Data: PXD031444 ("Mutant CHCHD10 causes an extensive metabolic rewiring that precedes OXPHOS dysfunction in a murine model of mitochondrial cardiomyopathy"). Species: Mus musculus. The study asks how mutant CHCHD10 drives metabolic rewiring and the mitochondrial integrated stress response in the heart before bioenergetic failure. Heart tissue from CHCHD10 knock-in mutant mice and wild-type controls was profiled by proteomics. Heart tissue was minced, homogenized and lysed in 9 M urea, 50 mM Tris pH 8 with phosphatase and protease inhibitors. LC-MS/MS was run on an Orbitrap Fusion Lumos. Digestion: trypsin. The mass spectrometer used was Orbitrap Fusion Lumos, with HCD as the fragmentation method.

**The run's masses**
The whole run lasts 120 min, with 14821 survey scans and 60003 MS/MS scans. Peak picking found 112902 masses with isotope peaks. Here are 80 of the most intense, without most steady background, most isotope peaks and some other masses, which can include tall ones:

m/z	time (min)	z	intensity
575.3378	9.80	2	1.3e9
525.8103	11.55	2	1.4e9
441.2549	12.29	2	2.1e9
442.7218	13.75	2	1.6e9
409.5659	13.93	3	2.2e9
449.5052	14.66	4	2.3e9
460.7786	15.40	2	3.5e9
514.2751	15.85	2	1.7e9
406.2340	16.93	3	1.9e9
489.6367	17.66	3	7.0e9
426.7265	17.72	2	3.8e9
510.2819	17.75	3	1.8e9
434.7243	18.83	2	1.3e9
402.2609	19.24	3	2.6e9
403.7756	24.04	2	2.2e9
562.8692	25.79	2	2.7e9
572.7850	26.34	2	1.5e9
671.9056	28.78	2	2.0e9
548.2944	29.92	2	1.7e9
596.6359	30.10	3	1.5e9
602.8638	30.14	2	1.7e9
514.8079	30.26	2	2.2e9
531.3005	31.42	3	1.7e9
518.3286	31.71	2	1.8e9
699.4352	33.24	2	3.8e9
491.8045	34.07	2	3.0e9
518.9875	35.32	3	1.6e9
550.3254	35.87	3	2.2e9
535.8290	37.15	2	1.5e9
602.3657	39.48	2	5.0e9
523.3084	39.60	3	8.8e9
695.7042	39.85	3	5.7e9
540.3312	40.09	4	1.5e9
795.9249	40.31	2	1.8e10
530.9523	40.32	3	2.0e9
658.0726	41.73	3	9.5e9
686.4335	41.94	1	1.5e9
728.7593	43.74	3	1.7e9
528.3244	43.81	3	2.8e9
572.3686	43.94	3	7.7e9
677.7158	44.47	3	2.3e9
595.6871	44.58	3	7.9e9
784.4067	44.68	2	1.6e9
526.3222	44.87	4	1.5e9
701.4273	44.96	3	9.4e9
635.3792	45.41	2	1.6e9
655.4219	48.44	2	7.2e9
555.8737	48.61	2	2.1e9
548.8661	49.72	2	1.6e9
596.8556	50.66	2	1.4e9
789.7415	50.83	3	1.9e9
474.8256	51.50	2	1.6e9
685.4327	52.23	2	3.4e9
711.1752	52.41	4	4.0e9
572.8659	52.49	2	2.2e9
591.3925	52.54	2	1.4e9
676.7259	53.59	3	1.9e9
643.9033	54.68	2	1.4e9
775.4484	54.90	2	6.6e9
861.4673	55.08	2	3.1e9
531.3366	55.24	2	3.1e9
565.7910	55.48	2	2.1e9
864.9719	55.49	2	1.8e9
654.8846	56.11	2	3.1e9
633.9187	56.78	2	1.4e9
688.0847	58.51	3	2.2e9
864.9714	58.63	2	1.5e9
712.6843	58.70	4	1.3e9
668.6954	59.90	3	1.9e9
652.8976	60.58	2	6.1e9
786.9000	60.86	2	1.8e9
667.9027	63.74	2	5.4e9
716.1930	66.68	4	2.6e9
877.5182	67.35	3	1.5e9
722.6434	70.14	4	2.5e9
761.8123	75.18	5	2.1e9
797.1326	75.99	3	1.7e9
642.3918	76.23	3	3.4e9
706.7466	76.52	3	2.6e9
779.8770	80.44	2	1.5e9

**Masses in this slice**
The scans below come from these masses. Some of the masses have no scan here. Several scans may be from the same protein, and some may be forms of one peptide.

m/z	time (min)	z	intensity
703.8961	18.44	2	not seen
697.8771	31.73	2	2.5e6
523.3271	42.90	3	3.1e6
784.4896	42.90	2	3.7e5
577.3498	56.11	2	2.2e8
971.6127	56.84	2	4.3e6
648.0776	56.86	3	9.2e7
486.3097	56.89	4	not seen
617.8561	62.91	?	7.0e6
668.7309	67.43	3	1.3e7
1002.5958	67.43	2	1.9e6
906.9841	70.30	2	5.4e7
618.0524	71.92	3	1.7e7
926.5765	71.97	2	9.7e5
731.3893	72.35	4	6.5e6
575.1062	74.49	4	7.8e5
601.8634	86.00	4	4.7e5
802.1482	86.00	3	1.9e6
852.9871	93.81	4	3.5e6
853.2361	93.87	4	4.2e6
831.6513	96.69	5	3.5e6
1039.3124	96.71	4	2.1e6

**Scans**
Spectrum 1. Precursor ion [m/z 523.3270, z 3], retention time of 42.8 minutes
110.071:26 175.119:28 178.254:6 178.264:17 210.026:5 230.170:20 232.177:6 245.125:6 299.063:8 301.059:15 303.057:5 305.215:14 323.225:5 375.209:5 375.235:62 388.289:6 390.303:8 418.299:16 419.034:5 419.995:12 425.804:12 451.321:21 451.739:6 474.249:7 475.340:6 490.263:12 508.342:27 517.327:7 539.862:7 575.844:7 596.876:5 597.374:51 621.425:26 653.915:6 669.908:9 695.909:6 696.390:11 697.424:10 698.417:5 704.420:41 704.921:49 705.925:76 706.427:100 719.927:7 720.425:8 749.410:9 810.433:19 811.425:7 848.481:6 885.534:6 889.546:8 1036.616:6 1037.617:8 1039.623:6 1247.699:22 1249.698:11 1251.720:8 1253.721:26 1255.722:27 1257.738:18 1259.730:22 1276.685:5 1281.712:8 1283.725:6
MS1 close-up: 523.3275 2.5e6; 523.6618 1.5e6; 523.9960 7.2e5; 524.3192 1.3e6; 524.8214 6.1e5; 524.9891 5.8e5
Best hit: [+304.2071]-IK[+304.2071]VEDLSR
Assignment confidence: 0.99
Peak annotations:
y1	175.119
y2-NH3	245.125
whole tag	305.215
y3	375.235
a1	390.303
b1	418.299
b2++	425.804
b3++	475.340
y4	490.263
parent-H2O+++	517.327
b4++	539.862
y7++	575.844
b5++	597.374
b6++	653.915

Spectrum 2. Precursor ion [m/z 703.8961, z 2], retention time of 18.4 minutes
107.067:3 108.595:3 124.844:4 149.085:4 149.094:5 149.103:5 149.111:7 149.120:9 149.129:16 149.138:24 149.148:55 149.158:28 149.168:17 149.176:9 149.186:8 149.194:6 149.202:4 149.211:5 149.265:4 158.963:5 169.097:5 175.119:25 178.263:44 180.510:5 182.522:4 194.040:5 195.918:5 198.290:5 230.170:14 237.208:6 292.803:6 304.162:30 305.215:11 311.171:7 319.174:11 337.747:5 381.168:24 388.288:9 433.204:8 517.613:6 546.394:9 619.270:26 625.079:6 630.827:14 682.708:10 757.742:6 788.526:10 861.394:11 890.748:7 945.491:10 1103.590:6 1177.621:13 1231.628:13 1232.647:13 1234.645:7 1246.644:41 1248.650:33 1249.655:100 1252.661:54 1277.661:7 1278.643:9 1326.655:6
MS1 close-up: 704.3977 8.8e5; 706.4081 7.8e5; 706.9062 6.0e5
Best hit: K[+304.2071]LLEGEEER
Assignment confidence: 0.70
Peak annotations:
y1	175.119
y2	304.162
whole tag	305.215
y3	433.204
b2	546.394
y5	619.270
b4	788.526
y7	861.394

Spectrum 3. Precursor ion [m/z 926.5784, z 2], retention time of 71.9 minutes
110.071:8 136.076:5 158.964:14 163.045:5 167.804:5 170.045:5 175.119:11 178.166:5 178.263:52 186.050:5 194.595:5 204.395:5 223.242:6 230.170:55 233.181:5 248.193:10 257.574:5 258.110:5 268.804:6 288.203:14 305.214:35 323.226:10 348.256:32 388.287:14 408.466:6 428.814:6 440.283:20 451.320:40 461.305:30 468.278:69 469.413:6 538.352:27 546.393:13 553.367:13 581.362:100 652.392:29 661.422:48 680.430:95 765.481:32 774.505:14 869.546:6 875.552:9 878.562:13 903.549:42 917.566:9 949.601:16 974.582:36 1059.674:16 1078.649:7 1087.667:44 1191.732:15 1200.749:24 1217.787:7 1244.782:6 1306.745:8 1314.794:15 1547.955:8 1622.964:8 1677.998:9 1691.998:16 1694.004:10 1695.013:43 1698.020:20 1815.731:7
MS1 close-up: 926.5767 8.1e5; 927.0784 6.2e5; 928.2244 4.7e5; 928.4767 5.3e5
Best hit: LK[+304.2071]DLEALLNSK[+304.2071]
Assignment confidence: 0.99
Peak annotations:
whole tag	305.214
y1	451.320
y2	538.352
b2	546.393
y3	652.392
b3	661.422
y4	765.481
b4	774.505
a5	875.552
y5	878.562
b5	903.549
parent-H2O++	917.566
y6	949.601
b6	974.582
a7	1059.674
y7	1078.649
b7	1087.667
y8	1191.732
b8	1200.749
y9	1306.745
b9	1314.794

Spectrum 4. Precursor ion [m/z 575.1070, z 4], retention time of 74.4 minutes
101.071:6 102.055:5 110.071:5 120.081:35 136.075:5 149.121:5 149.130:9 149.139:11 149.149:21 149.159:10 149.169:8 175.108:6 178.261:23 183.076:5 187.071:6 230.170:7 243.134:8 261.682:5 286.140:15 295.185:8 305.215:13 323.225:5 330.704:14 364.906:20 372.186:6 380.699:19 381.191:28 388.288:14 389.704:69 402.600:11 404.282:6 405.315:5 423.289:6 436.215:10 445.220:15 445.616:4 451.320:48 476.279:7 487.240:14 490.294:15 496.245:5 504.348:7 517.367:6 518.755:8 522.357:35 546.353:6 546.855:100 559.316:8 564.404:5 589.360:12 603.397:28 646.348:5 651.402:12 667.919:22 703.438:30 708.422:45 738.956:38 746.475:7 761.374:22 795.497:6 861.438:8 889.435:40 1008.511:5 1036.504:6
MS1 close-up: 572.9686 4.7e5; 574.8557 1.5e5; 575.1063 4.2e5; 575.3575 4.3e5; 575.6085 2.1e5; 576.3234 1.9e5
Best hit: [+304.2071]-GQVAK[+304.2071]LEAALGEAK[+304.2071]
Assignment confidence: 0.99
Peak annotations:
imm. Q	101.071
imm. E	102.055
y2++	261.682
whole tag	305.215
y1	451.320
b2	490.294
y2-H2O	504.348
y2	522.357
b5++	546.855
b3	589.360
b6++	603.397
y3	651.402
b7++	667.919
b8++	703.438
y4	708.422
b9++	738.956
internal AK[+304.2071]LE	746.475
b10++	795.497

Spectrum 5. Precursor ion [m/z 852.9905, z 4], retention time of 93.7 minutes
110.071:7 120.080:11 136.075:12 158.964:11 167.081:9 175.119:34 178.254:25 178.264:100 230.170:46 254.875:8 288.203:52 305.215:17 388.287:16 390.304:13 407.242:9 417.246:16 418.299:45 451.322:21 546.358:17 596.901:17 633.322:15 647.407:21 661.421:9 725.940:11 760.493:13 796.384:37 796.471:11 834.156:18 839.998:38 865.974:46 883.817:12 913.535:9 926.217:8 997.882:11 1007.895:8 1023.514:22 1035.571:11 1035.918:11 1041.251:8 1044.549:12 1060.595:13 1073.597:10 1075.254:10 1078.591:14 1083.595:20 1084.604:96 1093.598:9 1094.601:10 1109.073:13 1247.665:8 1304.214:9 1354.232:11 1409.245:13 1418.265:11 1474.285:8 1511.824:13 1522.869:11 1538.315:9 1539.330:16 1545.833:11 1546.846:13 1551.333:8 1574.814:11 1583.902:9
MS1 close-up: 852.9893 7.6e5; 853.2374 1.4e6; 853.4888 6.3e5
Best hit: [+304.2071]-LQTLK[+304.2071]EELDFQK[+304.2071]NIYSEELR
Assignment confidence: 0.99
Peak annotations:
imm. F	120.080
imm. Y	136.075
y1	175.119
y2	288.203
whole tag	305.215
a1	390.304
y3	417.246
b1	418.299
b2	546.358
b5++	596.901
y5	633.322
b3	647.407
b6++	661.421
b7++	725.940
b4	760.493
y6	796.384
b13+++	834.156
b9++	839.998
y11++	865.974
y16+++	883.817
b10++	913.535
b15+++	926.217
y19+++	997.882
y8	1023.514
b18+++	1041.251
y14++	1044.549
y15++	1109.073

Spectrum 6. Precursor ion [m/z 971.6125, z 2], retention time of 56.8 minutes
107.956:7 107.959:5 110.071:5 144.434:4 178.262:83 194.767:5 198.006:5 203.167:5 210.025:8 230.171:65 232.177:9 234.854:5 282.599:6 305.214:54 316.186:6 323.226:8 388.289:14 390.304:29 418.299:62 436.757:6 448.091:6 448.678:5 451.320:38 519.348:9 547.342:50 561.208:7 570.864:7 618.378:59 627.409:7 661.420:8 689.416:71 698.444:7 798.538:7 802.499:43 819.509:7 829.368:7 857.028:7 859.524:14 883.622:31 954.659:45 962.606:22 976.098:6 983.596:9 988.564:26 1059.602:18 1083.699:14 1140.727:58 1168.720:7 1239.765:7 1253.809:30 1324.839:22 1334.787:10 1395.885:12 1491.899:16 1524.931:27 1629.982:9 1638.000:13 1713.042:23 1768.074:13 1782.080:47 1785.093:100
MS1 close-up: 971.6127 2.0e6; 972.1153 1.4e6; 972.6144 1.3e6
Best hit: [+304.2071]-LEAALGEAK[+304.2071]K[+304.2071]
Assignment confidence: 0.99
Peak annotations:
whole tag	305.214
a1	390.304
b1	418.299
y1	451.320
a2	519.348
b2	547.342
y5++	570.864
b3	618.378
y6++	627.409
a4	661.420
b4	689.416
y8++	698.444
b5	802.499
b6	859.524
y2	883.622
y3	954.659
parent-H2O++	962.606
b7	988.564
b8	1059.602
y4	1083.699
y5	1140.727
y6	1253.809
y7	1324.839
y8	1395.885
b9	1491.899
y9	1524.931

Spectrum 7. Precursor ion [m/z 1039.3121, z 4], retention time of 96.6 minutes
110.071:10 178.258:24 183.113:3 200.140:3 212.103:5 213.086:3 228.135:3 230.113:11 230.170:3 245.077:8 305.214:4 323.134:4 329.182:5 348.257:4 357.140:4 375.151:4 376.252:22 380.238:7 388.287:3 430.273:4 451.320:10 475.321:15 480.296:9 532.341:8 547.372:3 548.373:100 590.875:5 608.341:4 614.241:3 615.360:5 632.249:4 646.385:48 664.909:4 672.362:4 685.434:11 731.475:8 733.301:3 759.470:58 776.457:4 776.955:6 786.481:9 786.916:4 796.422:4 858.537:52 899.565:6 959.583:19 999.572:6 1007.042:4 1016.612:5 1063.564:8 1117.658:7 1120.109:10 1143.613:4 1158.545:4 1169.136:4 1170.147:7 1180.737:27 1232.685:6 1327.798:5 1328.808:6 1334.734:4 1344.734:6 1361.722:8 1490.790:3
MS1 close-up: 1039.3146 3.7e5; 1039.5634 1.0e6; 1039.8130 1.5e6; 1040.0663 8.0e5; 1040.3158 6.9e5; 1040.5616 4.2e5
Best hit: [+304.2071]-AVGNIVTGTDEQTQVVLNC[+57.0215]DALSHFPALLTHPK[+304.2071]
Assignment confidence: 0.99
Peak annotations:
imm. H	110.071
internal NI-CO	200.140
internal QT-H2O	212.103
internal NI	228.135
internal QT	230.113
internal DE	245.077
whole tag	305.214
internal TQV	329.182
a1	348.257
internal TGTD	375.151
b1	376.252
y1	451.320
b2	475.321
b3	532.341
y2	548.373
y8++	590.875
b4	646.385
y3	685.434
a5	731.475
b5	759.470
y11++	776.457
y11++ M+1	776.955
y4	786.481
b6	858.537
y5	899.565
b7	959.583
b8-NH3	999.572
b8	1016.612
b9	1117.658
y18++	1169.136
y8	1180.737
b10	1232.685
y9	1327.798
y9 M+1	1328.808
b11	1361.722

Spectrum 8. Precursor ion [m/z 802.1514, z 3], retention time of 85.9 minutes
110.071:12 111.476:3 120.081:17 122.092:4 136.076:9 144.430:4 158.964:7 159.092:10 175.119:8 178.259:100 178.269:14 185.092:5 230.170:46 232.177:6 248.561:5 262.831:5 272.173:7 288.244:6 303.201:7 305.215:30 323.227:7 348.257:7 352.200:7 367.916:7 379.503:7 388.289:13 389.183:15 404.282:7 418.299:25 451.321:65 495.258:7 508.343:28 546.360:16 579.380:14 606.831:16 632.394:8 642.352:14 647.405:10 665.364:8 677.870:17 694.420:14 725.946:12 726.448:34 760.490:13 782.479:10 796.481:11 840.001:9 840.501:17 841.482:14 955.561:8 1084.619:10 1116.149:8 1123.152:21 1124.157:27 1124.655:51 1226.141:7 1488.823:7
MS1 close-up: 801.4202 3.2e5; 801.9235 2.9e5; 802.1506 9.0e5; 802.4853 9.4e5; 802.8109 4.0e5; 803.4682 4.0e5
Relative to scan 5, the neutral mass is about 1004.50 Da lighter. Recurring here: that scan's b1, b2, b3, b4, b7++ and b9++. Moved by the same mass, divided by the ion's charge: scan 5's y15++ to 606.831 (y7++ here).
Best hit: [+304.2071]-LQTLK[+304.2071]EELDFQK[+304.2071]
Assignment confidence: 0.99
Peak annotations:
imm. F	120.081
whole tag	305.215
b1	418.299
y1	451.321
b2	546.360
y2	579.380
y7++	606.831
b3	647.405
b7++	725.946
y3	726.448
b4	760.490
b8++	782.479
parent-NH3+++	796.481
b9++	840.001
b9++ M+1	840.501
y4	841.482

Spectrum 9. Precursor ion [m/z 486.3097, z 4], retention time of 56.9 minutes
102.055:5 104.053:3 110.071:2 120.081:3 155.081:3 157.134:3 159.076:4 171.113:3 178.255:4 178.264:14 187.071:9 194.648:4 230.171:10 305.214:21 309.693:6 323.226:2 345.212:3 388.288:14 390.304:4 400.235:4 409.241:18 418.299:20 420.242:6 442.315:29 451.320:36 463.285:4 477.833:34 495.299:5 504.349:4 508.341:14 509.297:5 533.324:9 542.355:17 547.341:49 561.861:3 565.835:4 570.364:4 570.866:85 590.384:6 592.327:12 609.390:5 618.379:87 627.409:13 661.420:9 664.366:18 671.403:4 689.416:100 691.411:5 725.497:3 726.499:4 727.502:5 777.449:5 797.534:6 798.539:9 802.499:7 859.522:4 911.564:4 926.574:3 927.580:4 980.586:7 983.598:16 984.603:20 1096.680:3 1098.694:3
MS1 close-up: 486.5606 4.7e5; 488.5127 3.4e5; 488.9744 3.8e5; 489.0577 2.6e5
Same neutral mass as scan 6, at another charge and at about the same time. Shared peaks include scan 6's b2, b3, b4, b5, b6, y1, y5++ and y6++.
Best hit: [+304.2071]-LEAALGEAK[+304.2071]K[+304.2071]
Assignment confidence: 0.99
Peak annotations:
imm. E	102.055
internal GE-CO	159.076
internal LG	171.113
internal GE	187.071
whole tag	305.214
a1	390.304
b1	418.299
y2++	442.315
y1	451.320
y3++	477.833
internal AK[+304.2071]	504.349
y4++	542.355
b2	547.341
y5-H2O++	561.861
y5++	570.866
a3	590.384
b3	618.379
y6++	627.409
a4	661.420
b4-H2O	671.403
b4	689.416
b5	802.499
b6	859.522

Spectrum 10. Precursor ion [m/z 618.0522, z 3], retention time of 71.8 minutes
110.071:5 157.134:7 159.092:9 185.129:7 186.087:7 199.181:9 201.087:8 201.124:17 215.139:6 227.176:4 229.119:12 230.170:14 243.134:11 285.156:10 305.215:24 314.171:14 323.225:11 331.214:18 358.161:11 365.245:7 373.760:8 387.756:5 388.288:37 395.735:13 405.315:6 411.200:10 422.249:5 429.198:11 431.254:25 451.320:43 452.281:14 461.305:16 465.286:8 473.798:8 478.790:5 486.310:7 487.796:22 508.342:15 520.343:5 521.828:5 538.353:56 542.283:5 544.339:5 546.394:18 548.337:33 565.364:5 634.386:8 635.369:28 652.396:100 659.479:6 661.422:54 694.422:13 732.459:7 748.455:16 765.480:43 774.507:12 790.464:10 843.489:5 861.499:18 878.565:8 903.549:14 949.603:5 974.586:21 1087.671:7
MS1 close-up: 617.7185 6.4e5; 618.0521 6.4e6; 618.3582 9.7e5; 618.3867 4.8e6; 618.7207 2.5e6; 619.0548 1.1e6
Same neutral mass as scan 3, in a different charge state and at about the same time. The peaks in common include scan 3's b6, b7, y1, y2, y3, y4, y5 and y6.
Best hit: LK[+304.2071]DLEALLNSK[+304.2071]
Assignment confidence: 0.99
Peak annotations:
internal AL-CO	157.134
internal AL	185.129
internal LL-CO	199.181
internal EA	201.087
internal DL-CO	201.124
internal LE-CO	215.139
internal LL	227.176
internal DL	229.119
internal LE	243.134
whole tag	305.215
internal LEA	314.171
b3++	331.214
internal DLE	358.161
b4++	387.756
internal DLEA	429.198
y1	451.320
b5++	452.281
b6-H2O++	478.790
b6++	487.796
y2-H2O	520.343
y2	538.353
b7++	544.339
b2	546.394
internal K[+304.2071]D	548.337
y3-H2O	634.386
y3-NH3	635.369
y3	652.396
b3	661.422
y4-NH3	748.455
y4	765.480
b4	774.507
internal K[+304.2071]DLE	790.464
y5	878.565
b5	903.549
y6	949.603
b6	974.586
b7	1087.671

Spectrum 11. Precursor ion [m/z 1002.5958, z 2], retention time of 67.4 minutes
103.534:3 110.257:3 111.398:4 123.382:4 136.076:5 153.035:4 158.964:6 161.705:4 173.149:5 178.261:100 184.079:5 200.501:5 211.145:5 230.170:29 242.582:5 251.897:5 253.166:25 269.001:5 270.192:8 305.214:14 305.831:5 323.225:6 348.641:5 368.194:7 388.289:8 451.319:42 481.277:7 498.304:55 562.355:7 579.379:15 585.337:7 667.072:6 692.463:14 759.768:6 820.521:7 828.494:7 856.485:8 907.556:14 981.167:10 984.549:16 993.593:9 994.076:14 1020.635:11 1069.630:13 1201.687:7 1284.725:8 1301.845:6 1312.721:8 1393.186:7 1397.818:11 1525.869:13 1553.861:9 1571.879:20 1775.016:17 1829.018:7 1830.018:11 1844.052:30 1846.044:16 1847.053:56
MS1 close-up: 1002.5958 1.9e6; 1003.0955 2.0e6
Best hit: IRIDSLSAQLSQLQK[+304.2071]
Assignment confidence: 0.99
Peak annotations:
b2-NH3	253.166
b2	270.192
whole tag	305.214
y1	451.319
b4-NH3	481.277
b4	498.304
y2-NH3	562.355
y2	579.379
b5	585.337
y3	692.463
y4	820.521
a8	828.494
b8	856.485
y5	907.556
b9	984.549
parent-H2O++	993.593
parent-NH3++	994.076
y6	1020.635
a12	1284.725
b12	1312.721
a14	1525.869
b14	1553.861

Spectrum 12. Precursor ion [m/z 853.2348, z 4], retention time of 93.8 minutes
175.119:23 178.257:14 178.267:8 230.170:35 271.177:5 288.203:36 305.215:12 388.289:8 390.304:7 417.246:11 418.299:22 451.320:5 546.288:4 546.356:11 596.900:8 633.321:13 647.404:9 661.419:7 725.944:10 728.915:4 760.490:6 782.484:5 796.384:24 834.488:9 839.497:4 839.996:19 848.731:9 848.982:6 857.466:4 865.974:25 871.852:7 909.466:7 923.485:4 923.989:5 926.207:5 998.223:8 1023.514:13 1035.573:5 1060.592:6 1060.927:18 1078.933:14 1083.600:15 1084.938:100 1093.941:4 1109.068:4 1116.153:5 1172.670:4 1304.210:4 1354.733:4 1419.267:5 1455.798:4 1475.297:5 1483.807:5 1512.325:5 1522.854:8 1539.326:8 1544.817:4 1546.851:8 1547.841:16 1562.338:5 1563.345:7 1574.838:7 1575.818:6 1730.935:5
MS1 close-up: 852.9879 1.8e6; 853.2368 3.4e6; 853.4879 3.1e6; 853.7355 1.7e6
Best hit: [+304.2071]-LQTLK[+304.2071]EELDFQK[+304.2071]NIYSEELR picked at isotope +1
Assignment confidence: 0.99
Peak annotations:
y1	175.119
y2-NH3	271.177
y2	288.203
whole tag	305.215
a1	390.304
y3	417.246
b1	418.299
y4	546.288
b2	546.356
b5++	596.900
y5	633.321
b3	647.404
b6++	661.419
b7++	725.944
b4	760.490
b8++	782.484
y6	796.384
b9++	839.996
parent-NH3++++	848.731
parent-NH3++++ M+1	848.982
y11-NH3++	857.466
y11++	865.974
b14+++	871.852
y7	909.466
y12++	923.485
y12++ M+1	923.989
b15+++	926.207
b17+++	998.223
y8	1023.514
b19+++	1078.933
y15++	1109.068
y9	1455.798
y11	1730.935

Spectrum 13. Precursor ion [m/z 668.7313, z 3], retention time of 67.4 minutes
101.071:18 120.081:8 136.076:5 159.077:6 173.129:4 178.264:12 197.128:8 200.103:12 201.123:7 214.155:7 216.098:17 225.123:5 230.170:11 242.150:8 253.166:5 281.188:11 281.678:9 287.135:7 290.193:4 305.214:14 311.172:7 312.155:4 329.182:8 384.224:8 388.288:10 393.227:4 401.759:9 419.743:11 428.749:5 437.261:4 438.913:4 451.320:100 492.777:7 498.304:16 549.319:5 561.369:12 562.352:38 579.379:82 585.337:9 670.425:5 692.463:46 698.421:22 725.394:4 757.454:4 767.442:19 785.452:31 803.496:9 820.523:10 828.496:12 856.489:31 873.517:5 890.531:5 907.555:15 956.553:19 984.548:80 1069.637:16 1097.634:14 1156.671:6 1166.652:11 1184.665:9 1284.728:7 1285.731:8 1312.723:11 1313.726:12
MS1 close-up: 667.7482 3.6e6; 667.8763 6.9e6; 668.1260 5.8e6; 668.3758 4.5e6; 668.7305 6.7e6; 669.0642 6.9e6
The same neutral mass as scan 11, at another charge and at about the same time. Shared peaks include that scan's b8, b9, b12, y1, y2, y3, y4 and y5.
Best hit: IRIDSLSAQLSQLQK[+304.2071]
Assignment confidence: 0.99
Peak annotations:
imm. Q	101.071
internal SA	159.077
internal SL-CO	173.129
internal AQ	200.103
internal SL	201.123
internal QL-CO	214.155
internal SQ	216.098
internal QL	242.150
b2-NH3	253.166
y2-NH3++	281.678
internal SAQ	287.135
y2++	290.193
whole tag	305.214
internal QLS-H2O	311.172
internal QLS	329.182
b7-H2O++	384.224
b7++	393.227
b8-H2O++	419.743
b8++	428.749
y1	451.320
b9++	492.777
b4	498.304
b10++	549.319
y2-H2O	561.369
y2-NH3	562.352
y2	579.379
b5	585.337
a6	670.425
y3	692.463
b6	698.421
a7	757.454
b7-H2O	767.442
b7	785.452
y4-NH3	803.496
y4	820.523
a8	828.496
b8	856.489
y5-NH3	890.531
y5	907.555
a9	956.553
b9	984.548
a10	1069.637
b10	1097.634
a11	1156.671
b11-H2O	1166.652
b11	1184.665
a12	1284.728
a12 M+1	1285.731
b12	1312.723
b12 M+1	1313.726

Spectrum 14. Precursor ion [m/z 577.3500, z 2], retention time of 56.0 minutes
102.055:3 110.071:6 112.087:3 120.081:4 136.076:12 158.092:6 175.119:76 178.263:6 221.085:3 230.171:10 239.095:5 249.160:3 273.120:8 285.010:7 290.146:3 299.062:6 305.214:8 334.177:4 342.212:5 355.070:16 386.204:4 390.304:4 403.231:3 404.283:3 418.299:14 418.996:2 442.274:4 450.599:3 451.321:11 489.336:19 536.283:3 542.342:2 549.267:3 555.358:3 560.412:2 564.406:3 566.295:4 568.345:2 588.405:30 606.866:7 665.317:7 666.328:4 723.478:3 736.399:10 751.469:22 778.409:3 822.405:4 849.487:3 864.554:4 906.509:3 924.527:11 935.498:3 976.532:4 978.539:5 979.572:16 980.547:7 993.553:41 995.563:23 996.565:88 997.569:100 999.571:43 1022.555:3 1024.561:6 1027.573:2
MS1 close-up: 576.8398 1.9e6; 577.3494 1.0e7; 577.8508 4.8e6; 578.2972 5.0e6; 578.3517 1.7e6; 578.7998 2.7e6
Best hit: [+304.2071]-LAVYIDR
Assignment confidence: 0.99
Peak annotations:
imm. R-NH3	112.087
imm. Y	136.076
y1-NH3	158.092
y1	175.119
y2-NH3	273.120
y2	290.146
whole tag	305.214
internal AVY	334.177
y3-NH3	386.204
a1	390.304
y3	403.231
b1	418.299
b2	489.336
y4-NH3	549.267
a3	560.412
y4	566.295
parent-H2O++	568.345
b3	588.405
a4	723.478
y6	736.399
b4	751.469
b5	864.554
b6	979.572

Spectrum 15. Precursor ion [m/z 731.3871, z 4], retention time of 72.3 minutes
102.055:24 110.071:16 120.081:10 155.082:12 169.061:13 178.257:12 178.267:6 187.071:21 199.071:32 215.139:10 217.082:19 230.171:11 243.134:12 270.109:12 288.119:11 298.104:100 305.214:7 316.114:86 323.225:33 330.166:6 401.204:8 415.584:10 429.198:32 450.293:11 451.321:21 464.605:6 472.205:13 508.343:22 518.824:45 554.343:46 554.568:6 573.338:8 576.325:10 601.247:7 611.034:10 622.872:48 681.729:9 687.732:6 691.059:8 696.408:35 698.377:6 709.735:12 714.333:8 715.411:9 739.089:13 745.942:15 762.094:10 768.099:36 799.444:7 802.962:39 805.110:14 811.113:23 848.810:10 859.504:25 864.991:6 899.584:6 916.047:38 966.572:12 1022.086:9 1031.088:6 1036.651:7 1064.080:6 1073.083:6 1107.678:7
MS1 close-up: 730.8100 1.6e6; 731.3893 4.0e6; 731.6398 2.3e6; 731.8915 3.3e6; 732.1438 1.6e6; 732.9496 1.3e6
Best hit: no confident match

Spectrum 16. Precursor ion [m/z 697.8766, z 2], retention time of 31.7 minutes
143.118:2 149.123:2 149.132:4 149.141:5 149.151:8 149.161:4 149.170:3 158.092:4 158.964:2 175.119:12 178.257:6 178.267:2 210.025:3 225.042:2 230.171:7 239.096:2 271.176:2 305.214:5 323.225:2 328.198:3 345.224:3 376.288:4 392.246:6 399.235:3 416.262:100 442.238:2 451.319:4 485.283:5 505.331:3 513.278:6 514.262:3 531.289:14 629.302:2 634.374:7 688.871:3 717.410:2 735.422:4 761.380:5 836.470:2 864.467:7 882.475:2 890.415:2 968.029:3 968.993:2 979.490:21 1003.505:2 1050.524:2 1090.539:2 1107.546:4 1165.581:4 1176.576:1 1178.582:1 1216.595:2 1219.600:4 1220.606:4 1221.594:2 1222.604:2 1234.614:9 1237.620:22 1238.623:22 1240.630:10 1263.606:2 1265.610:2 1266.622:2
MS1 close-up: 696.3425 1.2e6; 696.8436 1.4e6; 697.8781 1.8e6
Best hit: [+304.2071]-SLETEN[+0.9840]AGLR
Assignment confidence: 0.99
Peak annotations:
y1-NH3	158.092
y1	175.119
y2-NH3	271.176
whole tag	305.214
y3-NH3	328.198
y3	345.224
b1	392.246
y4-NH3	399.235
y4	416.262
b2	505.331
y5-NH3	514.262
y5	531.289
b3	634.374
parent-H2O++	688.871
b4-H2O	717.410
b4	735.422
y7	761.380
a5	836.470
b5	864.467
y8	890.415
b6	979.490
y9	1003.505
b7	1050.524
b8	1107.546

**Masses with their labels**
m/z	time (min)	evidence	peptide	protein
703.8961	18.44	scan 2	K[+304.2071]LLEGEEER (uncertain)	Lmna (or a close relative), if the peptide is right
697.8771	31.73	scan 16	[+304.2071]-SLETEN[+0.9840]AGLR	Lmna
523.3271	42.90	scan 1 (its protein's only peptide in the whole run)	[+304.2071]-IK[+304.2071]VEDLSR	Mrm3 (rests on one peptide)
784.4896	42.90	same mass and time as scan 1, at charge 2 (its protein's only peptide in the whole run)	[+304.2071]-IK[+304.2071]VEDLSR	Mrm3 (rests on one peptide)
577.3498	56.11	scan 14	[+304.2071]-LAVYIDR	Lmna
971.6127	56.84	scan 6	[+304.2071]-LEAALGEAK[+304.2071]K[+304.2071]	Lmna
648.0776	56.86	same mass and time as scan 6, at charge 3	[+304.2071]-LEAALGEAK[+304.2071]K[+304.2071]	Lmna
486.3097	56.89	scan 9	[+304.2071]-LEAALGEAK[+304.2071]K[+304.2071]	Lmna
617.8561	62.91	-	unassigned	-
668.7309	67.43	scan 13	IRIDSLSAQLSQLQK[+304.2071]	Lmna
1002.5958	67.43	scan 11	IRIDSLSAQLSQLQK[+304.2071]	Lmna
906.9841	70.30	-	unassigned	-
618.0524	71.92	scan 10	LK[+304.2071]DLEALLNSK[+304.2071]	Lmna
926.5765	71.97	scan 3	LK[+304.2071]DLEALLNSK[+304.2071]	Lmna
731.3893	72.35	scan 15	unassigned	-
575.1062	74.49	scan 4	[+304.2071]-GQVAK[+304.2071]LEAALGEAK[+304.2071]	Lmna
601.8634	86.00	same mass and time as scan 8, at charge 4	[+304.2071]-LQTLK[+304.2071]EELDFQK[+304.2071]	Lmna
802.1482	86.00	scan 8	[+304.2071]-LQTLK[+304.2071]EELDFQK[+304.2071]	Lmna
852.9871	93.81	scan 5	[+304.2071]-LQTLK[+304.2071]EELDFQK[+304.2071]NIYSEELR	Lmna
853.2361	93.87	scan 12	[+304.2071]-LQTLK[+304.2071]EELDFQK[+304.2071]NIYSEELR picked at isotope +1	Lmna
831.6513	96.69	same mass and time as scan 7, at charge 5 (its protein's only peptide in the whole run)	[+304.2071]-AVGNIVTGTDEQTQVVLNC[+57.0215]DALSHFPALLTHPK[+304.2071]	Kpna4 (rests on one peptide)
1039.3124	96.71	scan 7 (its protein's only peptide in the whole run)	[+304.2071]-AVGNIVTGTDEQTQVVLNC[+57.0215]DALSHFPALLTHPK[+304.2071]	Kpna4 (rests on one peptide)

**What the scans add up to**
- Scans 3, 4, 5, 6, 8, 9, 10, 11, 12, 13, 14 and 16: 8 peptides of Prelamin-A/C (Lmna, P48678). These scans cover residues 42-48, 51-60, 134-144, 167-181, 197-216 and 297-311 of its 665 residues. Scan 2 may belong here too.